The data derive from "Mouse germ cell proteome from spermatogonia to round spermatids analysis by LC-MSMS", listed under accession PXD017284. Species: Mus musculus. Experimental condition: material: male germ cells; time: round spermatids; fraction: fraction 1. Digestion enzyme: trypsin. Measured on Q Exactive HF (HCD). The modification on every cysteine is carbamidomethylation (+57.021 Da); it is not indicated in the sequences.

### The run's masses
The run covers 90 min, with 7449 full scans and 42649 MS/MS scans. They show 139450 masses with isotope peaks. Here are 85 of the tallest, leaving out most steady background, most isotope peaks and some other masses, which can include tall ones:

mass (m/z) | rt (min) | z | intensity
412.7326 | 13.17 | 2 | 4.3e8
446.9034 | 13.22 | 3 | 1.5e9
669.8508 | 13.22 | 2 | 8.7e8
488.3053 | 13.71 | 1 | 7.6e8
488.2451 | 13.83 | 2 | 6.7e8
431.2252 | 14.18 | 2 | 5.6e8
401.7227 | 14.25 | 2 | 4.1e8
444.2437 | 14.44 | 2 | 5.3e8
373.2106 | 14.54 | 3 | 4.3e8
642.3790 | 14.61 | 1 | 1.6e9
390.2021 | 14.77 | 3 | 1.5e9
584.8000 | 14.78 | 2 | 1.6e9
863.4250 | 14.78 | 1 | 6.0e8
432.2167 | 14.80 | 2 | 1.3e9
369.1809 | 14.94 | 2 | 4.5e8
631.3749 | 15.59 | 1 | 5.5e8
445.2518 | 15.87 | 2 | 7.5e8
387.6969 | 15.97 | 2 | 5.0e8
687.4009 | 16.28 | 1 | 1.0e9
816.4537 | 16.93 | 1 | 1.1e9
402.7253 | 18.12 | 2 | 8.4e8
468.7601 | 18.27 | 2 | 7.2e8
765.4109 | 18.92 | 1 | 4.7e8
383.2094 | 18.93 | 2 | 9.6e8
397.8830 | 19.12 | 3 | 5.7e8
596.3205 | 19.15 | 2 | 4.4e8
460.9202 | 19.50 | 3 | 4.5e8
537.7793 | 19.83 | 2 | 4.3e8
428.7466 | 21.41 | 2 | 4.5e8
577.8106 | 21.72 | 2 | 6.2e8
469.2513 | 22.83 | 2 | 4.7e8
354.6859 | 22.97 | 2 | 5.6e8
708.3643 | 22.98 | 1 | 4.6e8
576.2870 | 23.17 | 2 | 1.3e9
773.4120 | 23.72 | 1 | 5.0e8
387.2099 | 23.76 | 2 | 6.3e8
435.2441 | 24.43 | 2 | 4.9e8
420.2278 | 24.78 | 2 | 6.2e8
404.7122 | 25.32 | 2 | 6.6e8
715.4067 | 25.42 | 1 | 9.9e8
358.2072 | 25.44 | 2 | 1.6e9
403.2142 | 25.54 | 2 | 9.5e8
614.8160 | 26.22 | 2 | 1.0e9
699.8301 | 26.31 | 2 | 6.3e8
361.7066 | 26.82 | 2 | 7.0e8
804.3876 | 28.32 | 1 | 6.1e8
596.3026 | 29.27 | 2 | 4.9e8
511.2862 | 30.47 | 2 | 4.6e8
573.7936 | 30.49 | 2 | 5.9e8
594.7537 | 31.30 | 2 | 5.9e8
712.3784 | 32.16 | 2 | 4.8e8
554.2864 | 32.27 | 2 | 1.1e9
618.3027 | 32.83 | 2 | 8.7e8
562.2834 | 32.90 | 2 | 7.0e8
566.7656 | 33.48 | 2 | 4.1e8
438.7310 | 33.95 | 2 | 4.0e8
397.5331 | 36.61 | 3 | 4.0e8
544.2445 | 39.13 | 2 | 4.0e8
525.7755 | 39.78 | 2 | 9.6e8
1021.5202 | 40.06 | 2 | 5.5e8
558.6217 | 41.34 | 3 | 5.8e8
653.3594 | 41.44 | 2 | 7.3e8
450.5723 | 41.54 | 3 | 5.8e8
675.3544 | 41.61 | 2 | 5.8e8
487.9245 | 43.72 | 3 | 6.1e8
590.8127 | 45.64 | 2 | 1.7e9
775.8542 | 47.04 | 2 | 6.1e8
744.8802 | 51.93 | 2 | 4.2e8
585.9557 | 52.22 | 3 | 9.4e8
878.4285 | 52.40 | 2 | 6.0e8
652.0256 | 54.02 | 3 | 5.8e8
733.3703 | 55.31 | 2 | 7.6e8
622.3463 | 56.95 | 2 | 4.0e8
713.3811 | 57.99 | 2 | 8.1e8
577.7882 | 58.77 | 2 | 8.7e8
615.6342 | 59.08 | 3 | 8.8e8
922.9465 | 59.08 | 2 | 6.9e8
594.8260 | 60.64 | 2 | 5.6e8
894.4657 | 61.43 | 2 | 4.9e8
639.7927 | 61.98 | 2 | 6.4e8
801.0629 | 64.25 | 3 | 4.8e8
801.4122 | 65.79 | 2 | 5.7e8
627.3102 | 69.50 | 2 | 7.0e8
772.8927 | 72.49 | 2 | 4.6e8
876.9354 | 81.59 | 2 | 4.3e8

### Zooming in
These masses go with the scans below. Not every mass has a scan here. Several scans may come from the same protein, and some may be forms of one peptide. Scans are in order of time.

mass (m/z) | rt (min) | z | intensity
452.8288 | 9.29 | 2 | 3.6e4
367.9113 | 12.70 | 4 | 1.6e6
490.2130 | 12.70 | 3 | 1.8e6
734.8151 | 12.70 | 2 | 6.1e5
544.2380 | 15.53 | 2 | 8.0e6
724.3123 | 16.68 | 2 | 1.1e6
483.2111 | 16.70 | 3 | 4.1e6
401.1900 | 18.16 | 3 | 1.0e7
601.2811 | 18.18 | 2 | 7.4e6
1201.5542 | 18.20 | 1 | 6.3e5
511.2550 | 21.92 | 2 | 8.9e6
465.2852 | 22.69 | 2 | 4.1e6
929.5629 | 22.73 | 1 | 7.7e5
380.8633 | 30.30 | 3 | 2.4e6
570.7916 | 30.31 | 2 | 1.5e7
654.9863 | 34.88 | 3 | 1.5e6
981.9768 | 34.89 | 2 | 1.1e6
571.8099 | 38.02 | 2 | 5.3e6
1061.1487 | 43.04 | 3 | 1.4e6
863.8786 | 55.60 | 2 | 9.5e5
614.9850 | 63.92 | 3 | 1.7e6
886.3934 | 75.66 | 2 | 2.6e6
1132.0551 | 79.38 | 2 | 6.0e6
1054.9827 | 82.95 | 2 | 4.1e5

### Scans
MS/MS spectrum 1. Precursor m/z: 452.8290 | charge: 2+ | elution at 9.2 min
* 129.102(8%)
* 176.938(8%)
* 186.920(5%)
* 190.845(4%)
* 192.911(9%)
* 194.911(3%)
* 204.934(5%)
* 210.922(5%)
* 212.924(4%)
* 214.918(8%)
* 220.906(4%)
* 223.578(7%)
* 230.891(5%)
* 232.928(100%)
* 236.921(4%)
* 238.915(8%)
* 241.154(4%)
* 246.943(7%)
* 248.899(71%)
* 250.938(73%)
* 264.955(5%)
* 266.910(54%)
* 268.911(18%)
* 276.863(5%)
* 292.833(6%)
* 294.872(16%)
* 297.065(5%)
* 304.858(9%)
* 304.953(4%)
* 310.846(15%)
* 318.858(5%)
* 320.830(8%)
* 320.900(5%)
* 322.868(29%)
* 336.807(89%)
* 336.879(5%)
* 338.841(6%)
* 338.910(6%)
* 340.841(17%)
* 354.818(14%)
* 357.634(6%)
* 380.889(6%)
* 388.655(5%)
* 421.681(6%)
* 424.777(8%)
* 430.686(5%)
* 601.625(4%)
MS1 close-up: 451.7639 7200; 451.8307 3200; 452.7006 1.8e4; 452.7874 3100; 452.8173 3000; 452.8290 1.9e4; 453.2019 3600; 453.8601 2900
Top hit: unknown

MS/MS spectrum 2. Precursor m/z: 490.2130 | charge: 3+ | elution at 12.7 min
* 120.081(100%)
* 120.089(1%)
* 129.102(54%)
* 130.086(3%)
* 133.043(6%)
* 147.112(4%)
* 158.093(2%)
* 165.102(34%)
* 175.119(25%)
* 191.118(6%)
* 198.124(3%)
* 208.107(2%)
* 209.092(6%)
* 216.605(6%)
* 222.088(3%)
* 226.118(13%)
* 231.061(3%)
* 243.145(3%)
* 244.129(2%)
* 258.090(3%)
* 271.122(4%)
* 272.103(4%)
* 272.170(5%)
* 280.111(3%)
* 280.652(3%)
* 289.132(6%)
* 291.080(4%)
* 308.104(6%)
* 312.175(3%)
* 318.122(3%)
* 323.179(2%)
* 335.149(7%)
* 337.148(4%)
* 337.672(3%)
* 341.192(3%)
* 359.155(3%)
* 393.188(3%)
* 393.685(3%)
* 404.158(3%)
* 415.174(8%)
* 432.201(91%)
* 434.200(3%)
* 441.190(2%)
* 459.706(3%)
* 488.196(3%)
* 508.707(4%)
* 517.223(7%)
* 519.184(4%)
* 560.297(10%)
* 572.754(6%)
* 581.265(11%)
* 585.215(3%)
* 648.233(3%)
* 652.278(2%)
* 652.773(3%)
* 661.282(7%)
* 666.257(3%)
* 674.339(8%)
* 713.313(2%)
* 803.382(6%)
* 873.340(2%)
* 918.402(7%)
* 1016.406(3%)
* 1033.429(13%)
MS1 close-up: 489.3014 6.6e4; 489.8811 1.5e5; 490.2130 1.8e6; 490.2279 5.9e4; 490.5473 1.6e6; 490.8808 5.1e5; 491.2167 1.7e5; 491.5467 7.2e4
Top hit: FCKDDENKPCR (99%)
Protein: E3 ubiquitin-protein ligase UHRF1 (Uhrf1, Q8VDF2)
Peak assignments:
  175.119 y1
  335.149 y2
  432.201 y3
  216.605 y3²⁺
  560.297 y4
  280.652 y4²⁺
  674.339 y5
  337.672 y5²⁺
  803.382 y6
  918.402 y7
  459.706 y7²⁺
  1033.429 y8
  517.223 y8²⁺
  581.265 y9²⁺
  661.282 y10²⁺
  441.190 y10³⁺
  308.104 b2
  666.257 b5
  158.093 y1-NH3
  318.122 y2-NH3
  415.174 y3-NH3
  393.188 y6-H2O²⁺
  393.685 y6-NH3²⁺
  1016.406 y8-NH3
  508.707 y8-NH3²⁺
  572.754 y9-NH3²⁺
  652.278 y10-H2O²⁺
  652.773 y10-NH3²⁺
  280.111 a2
  231.061 int DD
  243.145 int NK
  244.129 int KD
  258.090 int PC
  289.132 int CK
  359.155 int KDD
  404.158 int CKD
  488.196 int KDDE
  519.184 int CKDD
  120.081 F immonium
  133.043 C(cam) immonium

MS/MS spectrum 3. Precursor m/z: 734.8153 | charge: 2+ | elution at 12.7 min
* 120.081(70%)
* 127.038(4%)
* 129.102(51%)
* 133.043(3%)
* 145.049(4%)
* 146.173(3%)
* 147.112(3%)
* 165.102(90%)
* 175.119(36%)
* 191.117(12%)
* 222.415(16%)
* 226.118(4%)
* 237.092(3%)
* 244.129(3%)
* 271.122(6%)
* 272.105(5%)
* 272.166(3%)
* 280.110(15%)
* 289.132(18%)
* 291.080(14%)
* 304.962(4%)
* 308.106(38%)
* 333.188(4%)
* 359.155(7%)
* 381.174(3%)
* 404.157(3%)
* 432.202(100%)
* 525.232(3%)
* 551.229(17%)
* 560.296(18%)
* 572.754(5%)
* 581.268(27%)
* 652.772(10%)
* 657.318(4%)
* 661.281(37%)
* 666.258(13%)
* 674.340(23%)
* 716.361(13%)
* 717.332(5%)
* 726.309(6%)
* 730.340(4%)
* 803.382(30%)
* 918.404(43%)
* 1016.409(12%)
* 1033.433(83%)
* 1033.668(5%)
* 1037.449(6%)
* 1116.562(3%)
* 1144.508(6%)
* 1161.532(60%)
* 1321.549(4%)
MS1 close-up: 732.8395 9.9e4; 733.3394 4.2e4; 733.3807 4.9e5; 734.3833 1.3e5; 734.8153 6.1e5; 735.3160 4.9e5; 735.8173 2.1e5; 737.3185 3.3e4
Same neutral mass as scan 2, at another charge and at about the same time. The peaks in common include that scan's y3, y4, y5, y6, y7, y8, y9²⁺ and y10²⁺.
Top hit: FCKDDENKPCR (99%)
Protein: E3 ubiquitin-protein ligase UHRF1 (Uhrf1, Q8VDF2)
Peak assignments:
  175.119 y1
  432.202 y3
  560.296 y4
  674.340 y5
  803.382 y6
  918.404 y7
  1033.433 y8
  1161.532 y9
  581.268 y9²⁺
  1321.549 y10
  661.281 y10²⁺
  308.106 b2
  551.229 b4
  666.258 b5
  657.318 y5-NH3
  1016.409 y8-NH3
  1144.508 y9-NH3
  572.754 y9-NH3²⁺
  652.772 y10-NH3²⁺
  280.110 a2
  726.309 parent-NH3²⁺
  244.129 int KD
  289.132 int CK
  359.155 int KDD
  404.157 int CKD
  120.081 F immonium
  133.043 C(cam) immonium

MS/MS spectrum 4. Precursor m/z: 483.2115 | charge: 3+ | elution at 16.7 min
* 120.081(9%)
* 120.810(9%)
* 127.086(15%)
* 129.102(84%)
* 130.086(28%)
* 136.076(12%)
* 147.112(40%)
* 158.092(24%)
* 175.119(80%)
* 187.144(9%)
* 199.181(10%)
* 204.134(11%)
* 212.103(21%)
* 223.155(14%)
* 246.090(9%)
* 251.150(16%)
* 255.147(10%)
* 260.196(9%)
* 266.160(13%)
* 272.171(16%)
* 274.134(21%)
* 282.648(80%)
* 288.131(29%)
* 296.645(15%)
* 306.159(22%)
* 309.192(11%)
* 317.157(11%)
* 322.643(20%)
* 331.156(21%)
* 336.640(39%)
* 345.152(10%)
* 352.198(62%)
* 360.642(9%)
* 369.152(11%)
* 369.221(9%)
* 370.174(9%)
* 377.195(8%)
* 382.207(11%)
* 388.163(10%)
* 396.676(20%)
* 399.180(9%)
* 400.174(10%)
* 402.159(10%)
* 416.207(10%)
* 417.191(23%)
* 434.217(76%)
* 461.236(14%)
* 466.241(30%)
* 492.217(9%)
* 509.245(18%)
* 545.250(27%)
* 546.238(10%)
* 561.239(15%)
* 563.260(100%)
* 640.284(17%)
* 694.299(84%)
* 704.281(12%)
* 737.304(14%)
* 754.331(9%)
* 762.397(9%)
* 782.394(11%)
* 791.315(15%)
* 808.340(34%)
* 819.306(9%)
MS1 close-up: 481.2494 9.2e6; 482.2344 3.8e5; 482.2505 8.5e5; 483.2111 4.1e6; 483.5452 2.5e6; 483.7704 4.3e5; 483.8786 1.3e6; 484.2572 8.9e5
Top hit: HKENMNMEQMR (99%)
Protein: DPY30 domain-containing protein 1 (Dydc1, Q9D9T0)
Peak assignments:
  175.119 y1
  306.159 y2
  434.217 y3
  563.260 y4
  694.299 y5
  808.340 y6
  266.160 b2
  509.245 b4
  640.284 b5
  754.331 b6
  158.092 y1-NH3
  416.207 y3-H2O
  417.191 y3-NH3
  545.250 y4-H2O
  546.238 y4-NH3
  791.315 y6-NH3
  377.195 b3-H2O
  492.217 b4-NH3
  737.304 b6-NH3
  369.152 b6-NH3²⁺
  246.090 int NM

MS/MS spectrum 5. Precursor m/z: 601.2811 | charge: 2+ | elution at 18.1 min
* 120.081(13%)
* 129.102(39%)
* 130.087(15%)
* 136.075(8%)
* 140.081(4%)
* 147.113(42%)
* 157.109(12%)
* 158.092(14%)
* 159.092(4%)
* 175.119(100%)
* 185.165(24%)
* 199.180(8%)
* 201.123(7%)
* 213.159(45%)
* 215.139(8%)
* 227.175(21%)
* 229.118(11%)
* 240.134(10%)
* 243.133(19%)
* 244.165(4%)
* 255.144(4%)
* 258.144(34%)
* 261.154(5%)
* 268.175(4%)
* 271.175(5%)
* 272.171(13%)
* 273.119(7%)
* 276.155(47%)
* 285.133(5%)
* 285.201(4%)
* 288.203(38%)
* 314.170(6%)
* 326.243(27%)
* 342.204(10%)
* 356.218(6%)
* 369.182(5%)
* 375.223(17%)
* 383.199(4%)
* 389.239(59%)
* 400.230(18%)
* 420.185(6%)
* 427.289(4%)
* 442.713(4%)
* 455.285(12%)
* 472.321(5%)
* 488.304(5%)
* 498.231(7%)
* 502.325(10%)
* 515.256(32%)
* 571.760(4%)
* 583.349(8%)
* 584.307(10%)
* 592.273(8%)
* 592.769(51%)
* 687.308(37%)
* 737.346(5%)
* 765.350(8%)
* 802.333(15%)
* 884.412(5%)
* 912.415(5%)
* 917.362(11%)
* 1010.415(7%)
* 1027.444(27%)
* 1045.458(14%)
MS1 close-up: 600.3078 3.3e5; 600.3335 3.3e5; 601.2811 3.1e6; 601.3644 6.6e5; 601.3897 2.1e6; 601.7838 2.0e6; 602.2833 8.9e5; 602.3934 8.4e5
Top hit: RKDDSYFDR (99%)
Protein: Nuclear receptor coactivator 5 (Ncoa5, Q91W39)
Peak assignments:
  175.119 y1
  687.308 y5
  802.333 y6
  917.362 y7
  1045.458 y8
  285.201 b2
  400.230 b3
  515.256 b4
  765.350 b6
  912.415 b7
  1027.444 b8
  157.109 y1-H2O
  158.092 y1-NH3
  273.119 y2-NH3
  420.185 y3-NH3
  268.175 b2-NH3
  383.199 b3-NH3
  498.231 b4-NH3
  1010.415 b8-NH3
  592.273 parent-H2O²⁺
  592.769 parent-NH3²⁺
  120.081 F immonium
  136.075 Y immonium

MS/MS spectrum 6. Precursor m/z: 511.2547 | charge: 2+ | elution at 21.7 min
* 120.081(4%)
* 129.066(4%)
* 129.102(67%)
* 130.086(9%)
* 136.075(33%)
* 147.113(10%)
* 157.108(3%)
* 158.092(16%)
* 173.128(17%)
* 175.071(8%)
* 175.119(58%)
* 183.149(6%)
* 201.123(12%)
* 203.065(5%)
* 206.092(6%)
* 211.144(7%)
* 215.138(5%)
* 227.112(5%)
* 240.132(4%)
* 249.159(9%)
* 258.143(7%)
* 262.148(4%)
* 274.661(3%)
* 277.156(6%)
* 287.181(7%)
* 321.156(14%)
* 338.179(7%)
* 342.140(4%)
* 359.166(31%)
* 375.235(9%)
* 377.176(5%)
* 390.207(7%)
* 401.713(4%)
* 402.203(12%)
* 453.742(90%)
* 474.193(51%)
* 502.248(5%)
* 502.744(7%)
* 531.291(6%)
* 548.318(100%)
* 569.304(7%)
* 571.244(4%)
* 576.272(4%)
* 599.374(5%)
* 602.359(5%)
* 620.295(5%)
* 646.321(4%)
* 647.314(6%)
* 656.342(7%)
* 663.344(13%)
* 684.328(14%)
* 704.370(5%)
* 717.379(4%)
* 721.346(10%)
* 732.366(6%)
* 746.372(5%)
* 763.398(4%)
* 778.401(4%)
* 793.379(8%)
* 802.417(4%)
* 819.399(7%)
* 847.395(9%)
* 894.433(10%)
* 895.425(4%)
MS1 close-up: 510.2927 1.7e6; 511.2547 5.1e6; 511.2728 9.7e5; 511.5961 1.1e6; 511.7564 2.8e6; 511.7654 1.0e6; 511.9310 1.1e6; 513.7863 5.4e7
Top hit: DSRDPLYR (99%)
Protein: Nuclear receptor coactivator 5 (Ncoa5, Q91W39)
Peak assignments:
  175.119 y1
  338.179 y2
  548.318 y4
  274.661 y4²⁺
  663.344 y5
  453.742 y7²⁺
  203.065 b2
  359.166 b3
  474.193 b4
  571.244 b5
  684.328 b6
  847.395 b7
  157.108 y1-H2O
  158.092 y1-NH3
  321.156 y2-NH3
  531.291 y4-NH3
  646.321 y5-NH3
  802.417 y6-NH3
  401.713 y6-NH3²⁺
  342.140 b3-NH3
  175.071 a2
  819.399 a7
  502.248 parent-H2O²⁺
  502.744 parent-NH3²⁺
  183.149 int PL-CO
  211.144 int PL
  249.159 int LY-CO
  277.156 int LY
  136.075 Y immonium

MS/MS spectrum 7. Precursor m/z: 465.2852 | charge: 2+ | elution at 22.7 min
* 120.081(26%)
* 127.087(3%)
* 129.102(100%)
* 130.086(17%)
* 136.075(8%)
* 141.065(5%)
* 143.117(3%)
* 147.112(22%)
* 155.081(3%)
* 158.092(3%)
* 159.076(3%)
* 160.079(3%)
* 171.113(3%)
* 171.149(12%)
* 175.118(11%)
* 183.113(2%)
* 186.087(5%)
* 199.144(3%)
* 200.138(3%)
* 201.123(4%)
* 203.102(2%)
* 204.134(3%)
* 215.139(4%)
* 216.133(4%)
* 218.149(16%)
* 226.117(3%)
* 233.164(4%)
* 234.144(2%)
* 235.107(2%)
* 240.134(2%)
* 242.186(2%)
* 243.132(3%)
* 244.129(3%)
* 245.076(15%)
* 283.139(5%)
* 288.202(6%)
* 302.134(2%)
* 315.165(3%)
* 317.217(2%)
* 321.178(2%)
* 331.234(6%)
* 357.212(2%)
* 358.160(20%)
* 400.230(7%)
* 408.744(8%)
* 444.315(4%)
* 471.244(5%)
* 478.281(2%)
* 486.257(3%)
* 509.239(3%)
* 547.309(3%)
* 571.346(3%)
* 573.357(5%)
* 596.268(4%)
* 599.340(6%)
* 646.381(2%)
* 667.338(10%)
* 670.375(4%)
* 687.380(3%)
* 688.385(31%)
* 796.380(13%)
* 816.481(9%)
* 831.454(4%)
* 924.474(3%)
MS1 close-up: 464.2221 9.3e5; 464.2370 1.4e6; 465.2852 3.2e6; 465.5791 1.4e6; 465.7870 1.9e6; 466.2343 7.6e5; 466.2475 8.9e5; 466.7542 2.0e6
Top hit: LKDELIAK (99%)
Protein: N(6)-adenosine-methyltransferase non-catalytic subunit METTL14 (Mettl14, Q3UIK4)
Peak assignments:
  147.112 y1
  218.149 y2
  331.234 y3
  444.315 y4
  573.357 y5
  688.385 y6
  816.481 y7
  408.744 y7²⁺
  242.186 b2
  357.212 b3
  486.257 b4
  599.340 b5
  129.102 y1-H2O
  130.086 y1-NH3
  200.138 y2-H2O
  201.123 y2-NH3
  670.375 y6-H2O
  400.230 y7-NH3²⁺
  571.346 a5
  358.160 int DEL
  471.244 int DELI

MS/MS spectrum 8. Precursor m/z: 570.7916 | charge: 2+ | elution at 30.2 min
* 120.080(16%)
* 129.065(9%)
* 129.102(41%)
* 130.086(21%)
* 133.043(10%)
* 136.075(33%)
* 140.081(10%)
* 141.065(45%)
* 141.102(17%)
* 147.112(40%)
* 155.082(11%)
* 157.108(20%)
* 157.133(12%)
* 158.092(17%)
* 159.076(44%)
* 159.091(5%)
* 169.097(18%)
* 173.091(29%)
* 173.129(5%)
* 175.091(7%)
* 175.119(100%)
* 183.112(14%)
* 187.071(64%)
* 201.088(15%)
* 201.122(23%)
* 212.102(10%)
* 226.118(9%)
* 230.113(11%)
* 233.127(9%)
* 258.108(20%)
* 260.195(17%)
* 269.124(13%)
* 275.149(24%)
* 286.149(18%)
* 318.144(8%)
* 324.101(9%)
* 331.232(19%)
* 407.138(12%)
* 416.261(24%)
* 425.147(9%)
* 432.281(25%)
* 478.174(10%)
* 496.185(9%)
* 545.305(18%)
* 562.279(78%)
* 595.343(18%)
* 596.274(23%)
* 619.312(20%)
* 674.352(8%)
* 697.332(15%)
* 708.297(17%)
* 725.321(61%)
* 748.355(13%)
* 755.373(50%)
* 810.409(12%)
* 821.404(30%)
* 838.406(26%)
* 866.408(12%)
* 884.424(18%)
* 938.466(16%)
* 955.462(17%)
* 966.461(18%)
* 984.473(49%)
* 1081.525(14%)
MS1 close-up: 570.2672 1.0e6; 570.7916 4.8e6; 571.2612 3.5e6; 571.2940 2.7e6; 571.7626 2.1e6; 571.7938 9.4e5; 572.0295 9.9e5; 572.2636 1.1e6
Top hit: RYFEEIQR (99%)
Protein: Nuclear receptor coactivator 5 (Ncoa5, Q91W39)
Peak assignments:
  175.119 y1
  416.261 y3
  545.305 y4
  674.352 y5
  821.404 y6
  984.473 y7
  596.274 b4
  725.321 b5
  838.406 b6
  966.461 b7
  157.108 y1-H2O
  158.092 y1-NH3
  286.149 y2-NH3
  708.297 b5-NH3
  810.409 a6
  938.466 a7
  562.279 parent-NH3²⁺
  120.080 F immonium
  136.075 Y immonium

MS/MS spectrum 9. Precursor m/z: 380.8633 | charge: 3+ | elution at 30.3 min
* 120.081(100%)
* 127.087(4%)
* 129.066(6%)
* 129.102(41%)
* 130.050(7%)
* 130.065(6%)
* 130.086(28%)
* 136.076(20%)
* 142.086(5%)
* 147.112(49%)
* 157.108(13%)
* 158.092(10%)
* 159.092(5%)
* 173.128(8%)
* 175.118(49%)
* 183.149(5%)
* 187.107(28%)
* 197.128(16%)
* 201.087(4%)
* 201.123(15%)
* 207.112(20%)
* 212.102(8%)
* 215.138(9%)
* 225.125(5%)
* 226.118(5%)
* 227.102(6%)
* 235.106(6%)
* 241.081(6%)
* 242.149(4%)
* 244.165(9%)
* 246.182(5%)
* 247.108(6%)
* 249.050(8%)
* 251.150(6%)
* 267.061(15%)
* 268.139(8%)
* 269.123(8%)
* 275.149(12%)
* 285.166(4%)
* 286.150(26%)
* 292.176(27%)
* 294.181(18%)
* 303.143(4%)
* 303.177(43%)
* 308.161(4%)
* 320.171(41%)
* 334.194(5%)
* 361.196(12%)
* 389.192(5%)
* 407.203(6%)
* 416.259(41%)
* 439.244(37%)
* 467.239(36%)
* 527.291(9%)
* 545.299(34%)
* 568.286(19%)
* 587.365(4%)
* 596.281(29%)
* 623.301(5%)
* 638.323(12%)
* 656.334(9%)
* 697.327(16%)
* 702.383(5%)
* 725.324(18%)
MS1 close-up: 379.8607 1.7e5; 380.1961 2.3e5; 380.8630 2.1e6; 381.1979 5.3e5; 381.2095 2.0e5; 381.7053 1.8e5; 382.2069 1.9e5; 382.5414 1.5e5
Same neutral mass as scan 8, in a different charge state and at about the same time. The peaks in common include scan 8's b4, b5, y1, y3 and y4.
Top hit: RYFEEIQR (99%)
Protein: Nuclear receptor coactivator 5 (Ncoa5, Q91W39)
Peak assignments:
  175.118 y1
  303.177 y2
  416.259 y3
  545.299 y4
  320.171 b2
  467.239 b3
  596.281 b4
  725.324 b5
  157.108 y1-H2O
  158.092 y1-NH3
  285.166 y2-H2O
  286.150 y2-NH3
  527.291 y4-H2O
  656.334 y5-H2O
  303.143 b2-NH3
  292.176 a2
  439.244 a3
  568.286 a4
  697.327 a5
  242.149 int IQ
  120.081 F immonium
  136.076 Y immonium

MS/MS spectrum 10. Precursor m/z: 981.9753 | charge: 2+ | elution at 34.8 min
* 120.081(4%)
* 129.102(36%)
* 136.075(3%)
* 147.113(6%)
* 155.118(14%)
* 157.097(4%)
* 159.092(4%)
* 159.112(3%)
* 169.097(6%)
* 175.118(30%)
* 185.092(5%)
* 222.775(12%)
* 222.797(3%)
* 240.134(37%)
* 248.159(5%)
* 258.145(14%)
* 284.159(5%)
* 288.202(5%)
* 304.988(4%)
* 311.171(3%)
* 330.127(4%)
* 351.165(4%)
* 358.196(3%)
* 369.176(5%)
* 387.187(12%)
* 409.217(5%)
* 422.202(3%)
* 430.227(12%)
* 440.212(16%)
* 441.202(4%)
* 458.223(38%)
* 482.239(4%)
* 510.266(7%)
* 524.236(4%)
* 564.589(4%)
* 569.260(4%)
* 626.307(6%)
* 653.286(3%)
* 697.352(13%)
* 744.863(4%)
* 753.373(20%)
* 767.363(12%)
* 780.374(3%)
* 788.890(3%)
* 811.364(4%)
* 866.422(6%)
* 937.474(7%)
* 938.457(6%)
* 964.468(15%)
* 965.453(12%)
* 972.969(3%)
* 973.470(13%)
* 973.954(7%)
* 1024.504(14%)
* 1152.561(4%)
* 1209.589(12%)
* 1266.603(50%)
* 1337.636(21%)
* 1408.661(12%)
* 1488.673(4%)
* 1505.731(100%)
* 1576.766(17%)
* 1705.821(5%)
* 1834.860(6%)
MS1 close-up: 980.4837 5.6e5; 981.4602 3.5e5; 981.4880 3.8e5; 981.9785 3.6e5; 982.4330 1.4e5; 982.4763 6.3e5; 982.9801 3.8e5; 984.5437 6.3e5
Top hit: KEEAPAAGGQSAVQETFSR (99%)
Protein: PR domain zinc finger protein 2 (Prdm2, A2A7B5)
Peak assignments:
  175.118 y1
  409.217 y3
  510.266 y4
  767.363 y6
  866.422 y7
  937.474 y8
  1024.504 y9
  1152.561 y10
  1209.589 y11
  1266.603 y12
  1337.636 y13
  1408.661 y14
  1505.731 y15
  753.373 y15²⁺
  1576.766 y16
  788.890 y16²⁺
  1705.821 y17
  1834.860 y18
  258.145 b2
  387.187 b3
  458.223 b4
  626.307 b6
  697.352 b7
  744.863 y15-NH3²⁺
  780.374 y16-NH3²⁺
  240.134 b2-H2O
  369.176 b3-H2O
  440.212 b4-H2O
  441.202 b4-NH3
  430.227 a4
  972.969 parent-H2O²⁺
  973.470 parent-NH3²⁺
  169.097 int AP
  311.171 int APAA
  330.127 int EEA
  120.081 F immonium

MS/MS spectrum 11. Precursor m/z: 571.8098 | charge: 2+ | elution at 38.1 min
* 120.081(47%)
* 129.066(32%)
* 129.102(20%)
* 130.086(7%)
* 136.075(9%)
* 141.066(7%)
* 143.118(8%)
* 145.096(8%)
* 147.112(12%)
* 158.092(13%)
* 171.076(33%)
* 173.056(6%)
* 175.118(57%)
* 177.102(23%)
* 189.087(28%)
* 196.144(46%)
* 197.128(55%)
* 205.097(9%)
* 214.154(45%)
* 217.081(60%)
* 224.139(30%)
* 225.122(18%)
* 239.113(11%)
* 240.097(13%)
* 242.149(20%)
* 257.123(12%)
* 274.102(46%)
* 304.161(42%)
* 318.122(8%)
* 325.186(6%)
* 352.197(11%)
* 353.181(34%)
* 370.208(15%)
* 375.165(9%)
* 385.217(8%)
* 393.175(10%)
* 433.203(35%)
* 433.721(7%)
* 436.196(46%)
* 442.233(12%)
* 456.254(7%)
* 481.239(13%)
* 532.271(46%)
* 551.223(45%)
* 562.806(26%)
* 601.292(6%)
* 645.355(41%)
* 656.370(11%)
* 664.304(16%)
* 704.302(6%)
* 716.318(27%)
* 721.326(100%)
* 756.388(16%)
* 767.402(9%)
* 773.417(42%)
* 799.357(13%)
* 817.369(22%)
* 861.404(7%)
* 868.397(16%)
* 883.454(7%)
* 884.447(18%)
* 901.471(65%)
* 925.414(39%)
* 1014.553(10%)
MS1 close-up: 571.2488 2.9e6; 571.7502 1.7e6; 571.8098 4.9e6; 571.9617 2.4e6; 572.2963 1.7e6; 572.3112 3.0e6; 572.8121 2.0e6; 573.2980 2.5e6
Top hit: QLQQLVEER (99%)
Protein: Cilia- and flagella-associated protein 119 (Cfap119, Q6NZQ0)
Peak assignments:
  175.118 y1
  304.161 y2
  433.203 y3
  532.271 y4
  645.355 y5
  773.417 y6
  901.471 y7
  1014.553 y8
  242.149 b2
  370.208 b3
  158.092 y1-NH3
  756.388 y6-NH3
  883.454 y7-H2O
  884.447 y7-NH3
  442.233 y7-H2O²⁺
  224.139 b2-H2O
  225.122 b2-NH3
  352.197 b3-H2O
  353.181 b3-NH3
  481.239 b4-NH3
  214.154 a2
  562.806 parent-H2O²⁺
  257.123 int QQ
Probable second peptide in the scan: TDGFGIDTCR/2 at m/z 571.25, with b2 217.081, b3 274.102, y3 436.196, y4 551.223, y5 664.304, y6 721.326, y7 868.397, y8 925.414

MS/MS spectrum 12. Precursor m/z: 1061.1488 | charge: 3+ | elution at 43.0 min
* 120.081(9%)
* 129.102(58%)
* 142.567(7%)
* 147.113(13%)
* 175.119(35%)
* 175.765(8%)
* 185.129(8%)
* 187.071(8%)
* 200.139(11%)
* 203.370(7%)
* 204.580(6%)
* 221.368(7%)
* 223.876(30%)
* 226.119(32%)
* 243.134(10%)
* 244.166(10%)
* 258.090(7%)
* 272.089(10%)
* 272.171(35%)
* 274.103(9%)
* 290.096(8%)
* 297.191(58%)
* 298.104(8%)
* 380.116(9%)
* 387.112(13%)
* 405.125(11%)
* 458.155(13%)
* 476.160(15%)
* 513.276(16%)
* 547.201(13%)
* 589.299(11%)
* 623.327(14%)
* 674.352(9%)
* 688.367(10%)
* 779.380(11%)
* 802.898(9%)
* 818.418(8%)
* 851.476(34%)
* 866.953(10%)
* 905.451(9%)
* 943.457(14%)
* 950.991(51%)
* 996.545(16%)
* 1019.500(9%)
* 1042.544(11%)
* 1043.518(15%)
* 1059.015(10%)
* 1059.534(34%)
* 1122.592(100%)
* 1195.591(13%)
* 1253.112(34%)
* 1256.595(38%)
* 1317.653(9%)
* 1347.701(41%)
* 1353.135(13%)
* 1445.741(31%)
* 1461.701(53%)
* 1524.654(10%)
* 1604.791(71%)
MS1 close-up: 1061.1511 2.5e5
Top hit: unassigned

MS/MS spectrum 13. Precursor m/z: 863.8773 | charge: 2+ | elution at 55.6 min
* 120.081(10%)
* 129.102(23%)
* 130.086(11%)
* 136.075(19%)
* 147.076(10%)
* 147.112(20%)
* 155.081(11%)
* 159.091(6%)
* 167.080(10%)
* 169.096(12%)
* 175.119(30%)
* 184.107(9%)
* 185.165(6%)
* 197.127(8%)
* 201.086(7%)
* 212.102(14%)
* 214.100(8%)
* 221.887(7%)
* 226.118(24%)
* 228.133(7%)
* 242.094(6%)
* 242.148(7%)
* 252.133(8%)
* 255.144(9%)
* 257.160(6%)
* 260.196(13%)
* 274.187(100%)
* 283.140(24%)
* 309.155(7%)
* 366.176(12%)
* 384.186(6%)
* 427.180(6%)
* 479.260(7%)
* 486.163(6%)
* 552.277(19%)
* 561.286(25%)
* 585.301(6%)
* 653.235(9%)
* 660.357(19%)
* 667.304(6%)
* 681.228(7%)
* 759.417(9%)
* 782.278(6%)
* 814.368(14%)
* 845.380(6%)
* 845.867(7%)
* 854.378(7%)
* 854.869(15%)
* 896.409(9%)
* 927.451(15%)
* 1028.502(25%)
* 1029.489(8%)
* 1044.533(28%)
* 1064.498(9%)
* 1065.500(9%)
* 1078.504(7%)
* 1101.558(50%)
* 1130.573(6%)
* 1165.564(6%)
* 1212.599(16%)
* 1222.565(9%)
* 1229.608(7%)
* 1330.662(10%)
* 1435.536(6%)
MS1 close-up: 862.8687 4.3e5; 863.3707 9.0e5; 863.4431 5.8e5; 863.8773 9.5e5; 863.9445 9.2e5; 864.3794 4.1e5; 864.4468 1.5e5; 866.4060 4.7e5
Top hit: QMEDGHTLFDYDVR via the M+1 peak (99%)
Protein: E3 ubiquitin-protein ligase UHRF1 (Uhrf1, Q8VDF2)
Peak assignments:
  175.119 y1
  274.187 y2
  552.277 y4
  667.304 y5
  814.368 y6
  927.451 y7
  1028.502 y8
  1165.564 y9
  257.160 y2-NH3
  242.094 b2-H2O
  486.163 b4-H2O
  681.228 b6-NH3
  782.278 b7-NH3
  1435.536 b12-NH3
  854.378 parent-H2O²⁺
  854.869 parent-NH3²⁺
  120.081 F immonium
  136.075 Y immonium

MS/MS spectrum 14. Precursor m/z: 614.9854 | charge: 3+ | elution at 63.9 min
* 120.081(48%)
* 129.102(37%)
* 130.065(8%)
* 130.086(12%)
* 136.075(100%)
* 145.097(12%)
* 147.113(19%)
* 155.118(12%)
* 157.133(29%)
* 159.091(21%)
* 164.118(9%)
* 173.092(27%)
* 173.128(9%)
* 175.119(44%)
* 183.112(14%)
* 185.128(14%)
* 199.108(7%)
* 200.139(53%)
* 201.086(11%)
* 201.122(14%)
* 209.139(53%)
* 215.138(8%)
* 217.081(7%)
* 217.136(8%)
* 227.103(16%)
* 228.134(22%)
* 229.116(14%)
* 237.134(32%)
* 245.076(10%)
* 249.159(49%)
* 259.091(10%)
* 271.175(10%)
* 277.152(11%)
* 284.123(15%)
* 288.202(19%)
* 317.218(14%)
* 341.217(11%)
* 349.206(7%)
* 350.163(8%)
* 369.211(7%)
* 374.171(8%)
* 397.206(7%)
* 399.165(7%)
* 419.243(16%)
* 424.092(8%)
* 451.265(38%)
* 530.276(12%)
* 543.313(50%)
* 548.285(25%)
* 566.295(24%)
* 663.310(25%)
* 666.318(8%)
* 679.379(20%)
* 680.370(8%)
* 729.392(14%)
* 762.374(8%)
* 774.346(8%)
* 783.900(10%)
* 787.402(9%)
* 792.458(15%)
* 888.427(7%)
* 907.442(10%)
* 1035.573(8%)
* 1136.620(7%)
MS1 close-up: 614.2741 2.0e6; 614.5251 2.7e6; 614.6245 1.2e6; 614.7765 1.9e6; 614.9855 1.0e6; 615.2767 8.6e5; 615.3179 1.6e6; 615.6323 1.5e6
Top hit: YLTAEETDKIIN(deam)YLR (99%)
Protein: Nuclear receptor coactivator 5 (Ncoa5, Q91W39)
Peak assignments:
  175.119 y1
  288.202 y2
  451.265 y3
  566.295 y4
  679.379 y5
  792.458 y6
  1035.573 y8
  1136.620 y9
  783.900 y13²⁺
  277.152 b2
  271.175 y2-NH3
  249.159 a2
  136.075 Y immonium

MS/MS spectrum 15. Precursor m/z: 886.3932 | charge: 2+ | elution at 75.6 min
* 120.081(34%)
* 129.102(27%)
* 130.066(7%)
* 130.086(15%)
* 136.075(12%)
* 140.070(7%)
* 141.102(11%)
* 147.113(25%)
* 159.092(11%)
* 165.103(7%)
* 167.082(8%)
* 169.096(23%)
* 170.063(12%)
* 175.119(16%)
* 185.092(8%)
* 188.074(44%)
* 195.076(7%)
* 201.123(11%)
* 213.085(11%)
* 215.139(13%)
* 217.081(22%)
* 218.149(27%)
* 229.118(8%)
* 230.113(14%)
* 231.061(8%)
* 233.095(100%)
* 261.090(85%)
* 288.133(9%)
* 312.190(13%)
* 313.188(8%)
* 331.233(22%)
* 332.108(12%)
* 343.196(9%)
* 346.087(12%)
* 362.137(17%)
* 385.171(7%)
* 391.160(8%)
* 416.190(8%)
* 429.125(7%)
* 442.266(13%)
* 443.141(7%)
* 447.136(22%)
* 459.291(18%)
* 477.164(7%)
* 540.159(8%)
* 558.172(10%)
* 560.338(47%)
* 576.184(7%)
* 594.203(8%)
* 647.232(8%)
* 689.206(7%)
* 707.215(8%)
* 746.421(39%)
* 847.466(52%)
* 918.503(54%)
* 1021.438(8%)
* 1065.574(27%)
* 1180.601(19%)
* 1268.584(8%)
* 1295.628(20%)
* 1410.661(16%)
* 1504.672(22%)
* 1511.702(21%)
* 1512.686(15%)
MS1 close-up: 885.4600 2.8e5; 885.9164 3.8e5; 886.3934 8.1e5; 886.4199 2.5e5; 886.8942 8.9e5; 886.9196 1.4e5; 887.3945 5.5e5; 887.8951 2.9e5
Top hit: METDDDFATWTQLAK (99%)
Protein: Protein O-linked-mannose beta-1,2-N-acetylglucosaminyltransferase 1 (Pomgnt1, Q91X88)
Peak assignments:
  147.113 y1
  218.149 y2
  331.233 y3
  459.291 y4
  560.338 y5
  746.421 y6
  847.466 y7
  918.503 y8
  1065.574 y9
  1180.601 y10
  1295.628 y11
  1410.661 y12
  1511.702 y13
  261.090 b2
  362.137 b3
  477.164 b4
  707.215 b6
  129.102 y1-H2O
  130.086 y1-NH3
  201.123 y2-NH3
  442.266 y4-NH3
  689.206 b6-H2O
  233.095 a2
  217.081 int TD
  230.113 int TQ
  231.061 int DD
  288.133 int TW
  313.188 int QLA
  332.108 int TDD
  343.196 int TQL
  346.087 int DDD
  416.190 int WTQ
  447.136 int TDDD
  120.081 F immonium
  159.092 W immonium

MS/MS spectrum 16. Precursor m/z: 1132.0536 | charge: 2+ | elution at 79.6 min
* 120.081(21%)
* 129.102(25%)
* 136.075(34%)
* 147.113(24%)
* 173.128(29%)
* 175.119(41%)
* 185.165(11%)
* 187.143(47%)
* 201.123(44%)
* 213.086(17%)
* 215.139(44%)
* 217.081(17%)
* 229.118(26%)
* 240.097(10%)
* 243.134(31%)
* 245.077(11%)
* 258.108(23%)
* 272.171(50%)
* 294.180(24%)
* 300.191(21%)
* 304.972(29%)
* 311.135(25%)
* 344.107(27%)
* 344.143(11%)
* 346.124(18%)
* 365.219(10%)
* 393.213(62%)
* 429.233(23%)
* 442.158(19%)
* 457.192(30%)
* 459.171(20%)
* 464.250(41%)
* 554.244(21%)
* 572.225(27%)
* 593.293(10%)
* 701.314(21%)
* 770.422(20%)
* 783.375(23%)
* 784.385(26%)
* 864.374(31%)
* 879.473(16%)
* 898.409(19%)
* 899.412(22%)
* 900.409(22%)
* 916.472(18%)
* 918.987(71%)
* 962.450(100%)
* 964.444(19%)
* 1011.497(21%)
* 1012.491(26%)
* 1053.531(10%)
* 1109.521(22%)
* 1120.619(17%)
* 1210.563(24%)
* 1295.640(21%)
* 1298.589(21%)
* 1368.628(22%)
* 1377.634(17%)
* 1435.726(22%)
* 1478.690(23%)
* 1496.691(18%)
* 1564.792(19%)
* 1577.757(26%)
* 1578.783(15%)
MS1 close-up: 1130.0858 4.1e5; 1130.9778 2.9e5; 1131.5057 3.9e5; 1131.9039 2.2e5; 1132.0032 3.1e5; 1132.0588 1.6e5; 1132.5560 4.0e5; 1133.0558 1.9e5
Top hit: EQALEQEWEQLLQQTHPR (90%)
Protein: Family with sequence similarity 178, member B (Fam178b, A0AAQ4VMR2)
Peak assignments:
  175.119 y1
  272.171 y2
  879.473 y7
  1120.619 y9
  1435.726 y11
  1564.792 y12
  258.108 b2
  240.097 b2-H2O
  311.135 b3-H2O
  554.244 b5-NH3

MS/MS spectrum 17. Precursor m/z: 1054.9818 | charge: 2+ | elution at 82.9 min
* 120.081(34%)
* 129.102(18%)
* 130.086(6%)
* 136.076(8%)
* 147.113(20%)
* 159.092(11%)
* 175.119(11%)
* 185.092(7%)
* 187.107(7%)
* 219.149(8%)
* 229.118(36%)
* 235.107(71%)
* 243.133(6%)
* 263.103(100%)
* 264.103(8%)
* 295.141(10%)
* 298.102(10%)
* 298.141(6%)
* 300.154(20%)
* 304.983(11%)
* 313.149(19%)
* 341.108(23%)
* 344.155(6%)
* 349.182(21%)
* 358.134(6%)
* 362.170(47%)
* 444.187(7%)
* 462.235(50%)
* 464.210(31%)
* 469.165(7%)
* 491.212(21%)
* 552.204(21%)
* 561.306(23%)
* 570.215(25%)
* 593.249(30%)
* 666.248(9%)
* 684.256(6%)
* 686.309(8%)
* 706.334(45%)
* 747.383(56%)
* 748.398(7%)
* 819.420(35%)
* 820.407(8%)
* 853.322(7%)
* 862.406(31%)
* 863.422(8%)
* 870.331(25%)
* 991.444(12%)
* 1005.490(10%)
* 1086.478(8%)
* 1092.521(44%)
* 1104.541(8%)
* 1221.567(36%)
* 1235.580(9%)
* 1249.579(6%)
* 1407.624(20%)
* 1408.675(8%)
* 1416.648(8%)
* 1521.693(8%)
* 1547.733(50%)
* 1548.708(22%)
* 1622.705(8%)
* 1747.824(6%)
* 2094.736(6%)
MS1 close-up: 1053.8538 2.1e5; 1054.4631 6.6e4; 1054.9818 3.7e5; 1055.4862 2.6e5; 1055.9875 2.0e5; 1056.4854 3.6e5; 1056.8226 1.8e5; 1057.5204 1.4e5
Top hit: unassigned

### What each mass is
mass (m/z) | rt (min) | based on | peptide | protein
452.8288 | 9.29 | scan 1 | not assigned | -
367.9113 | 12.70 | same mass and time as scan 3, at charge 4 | FCKDDENKPCR | Uhrf1
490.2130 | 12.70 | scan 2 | FCKDDENKPCR | Uhrf1
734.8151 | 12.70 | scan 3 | FCKDDENKPCR | Uhrf1
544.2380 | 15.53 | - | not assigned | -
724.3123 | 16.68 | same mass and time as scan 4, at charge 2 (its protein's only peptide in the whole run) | HKENMNMEQMR | Dydc1 (rests on one peptide)
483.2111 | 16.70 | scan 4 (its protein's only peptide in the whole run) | HKENMNMEQMR | Dydc1 (rests on one peptide)
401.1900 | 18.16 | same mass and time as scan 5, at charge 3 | RKDDSYFDR | Ncoa5
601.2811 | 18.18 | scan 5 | RKDDSYFDR | Ncoa5
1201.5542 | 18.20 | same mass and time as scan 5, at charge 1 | RKDDSYFDR | Ncoa5
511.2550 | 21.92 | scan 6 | DSRDPLYR | Ncoa5
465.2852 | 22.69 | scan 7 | LKDELIAK | Mettl14
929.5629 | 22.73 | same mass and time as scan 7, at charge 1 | LKDELIAK | Mettl14
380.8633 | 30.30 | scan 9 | RYFEEIQR | Ncoa5
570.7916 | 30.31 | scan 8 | RYFEEIQR | Ncoa5
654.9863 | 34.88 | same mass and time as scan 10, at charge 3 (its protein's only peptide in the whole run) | KEEAPAAGGQSAVQETFSR | Prdm2 (rests on one peptide)
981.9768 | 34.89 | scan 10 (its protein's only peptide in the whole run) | KEEAPAAGGQSAVQETFSR | Prdm2 (rests on one peptide)
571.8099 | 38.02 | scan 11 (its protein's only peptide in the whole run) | QLQQLVEER | Cfap119 (rests on one peptide)
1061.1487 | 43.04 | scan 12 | not assigned | -
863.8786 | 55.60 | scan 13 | QMEDGHTLFDYDVR via the M+1 peak | Uhrf1
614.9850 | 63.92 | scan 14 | YLTAEETDKIIN(deam)YLR | Ncoa5
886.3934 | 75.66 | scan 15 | METDDDFATWTQLAK | Pomgnt1
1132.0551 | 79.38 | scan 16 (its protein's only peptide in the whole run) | EQALEQEWEQLLQQTHPR | Fam178b (rests on one peptide)
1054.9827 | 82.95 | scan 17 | not assigned | -

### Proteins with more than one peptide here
- Scans 2, 3 and 13: 2 peptides of E3 ubiquitin-protein ligase UHRF1 (Uhrf1, Q8VDF2). These scans cover residues 51-64 and 309-319 of its 782 residues.
- Scans 5, 6, 8, 9 and 14: 4 peptides of Nuclear receptor coactivator 5 (Ncoa5, Q91W39). These scans cover residues 115-122, 139-147, 183-190 and 354-368 of its 579 residues.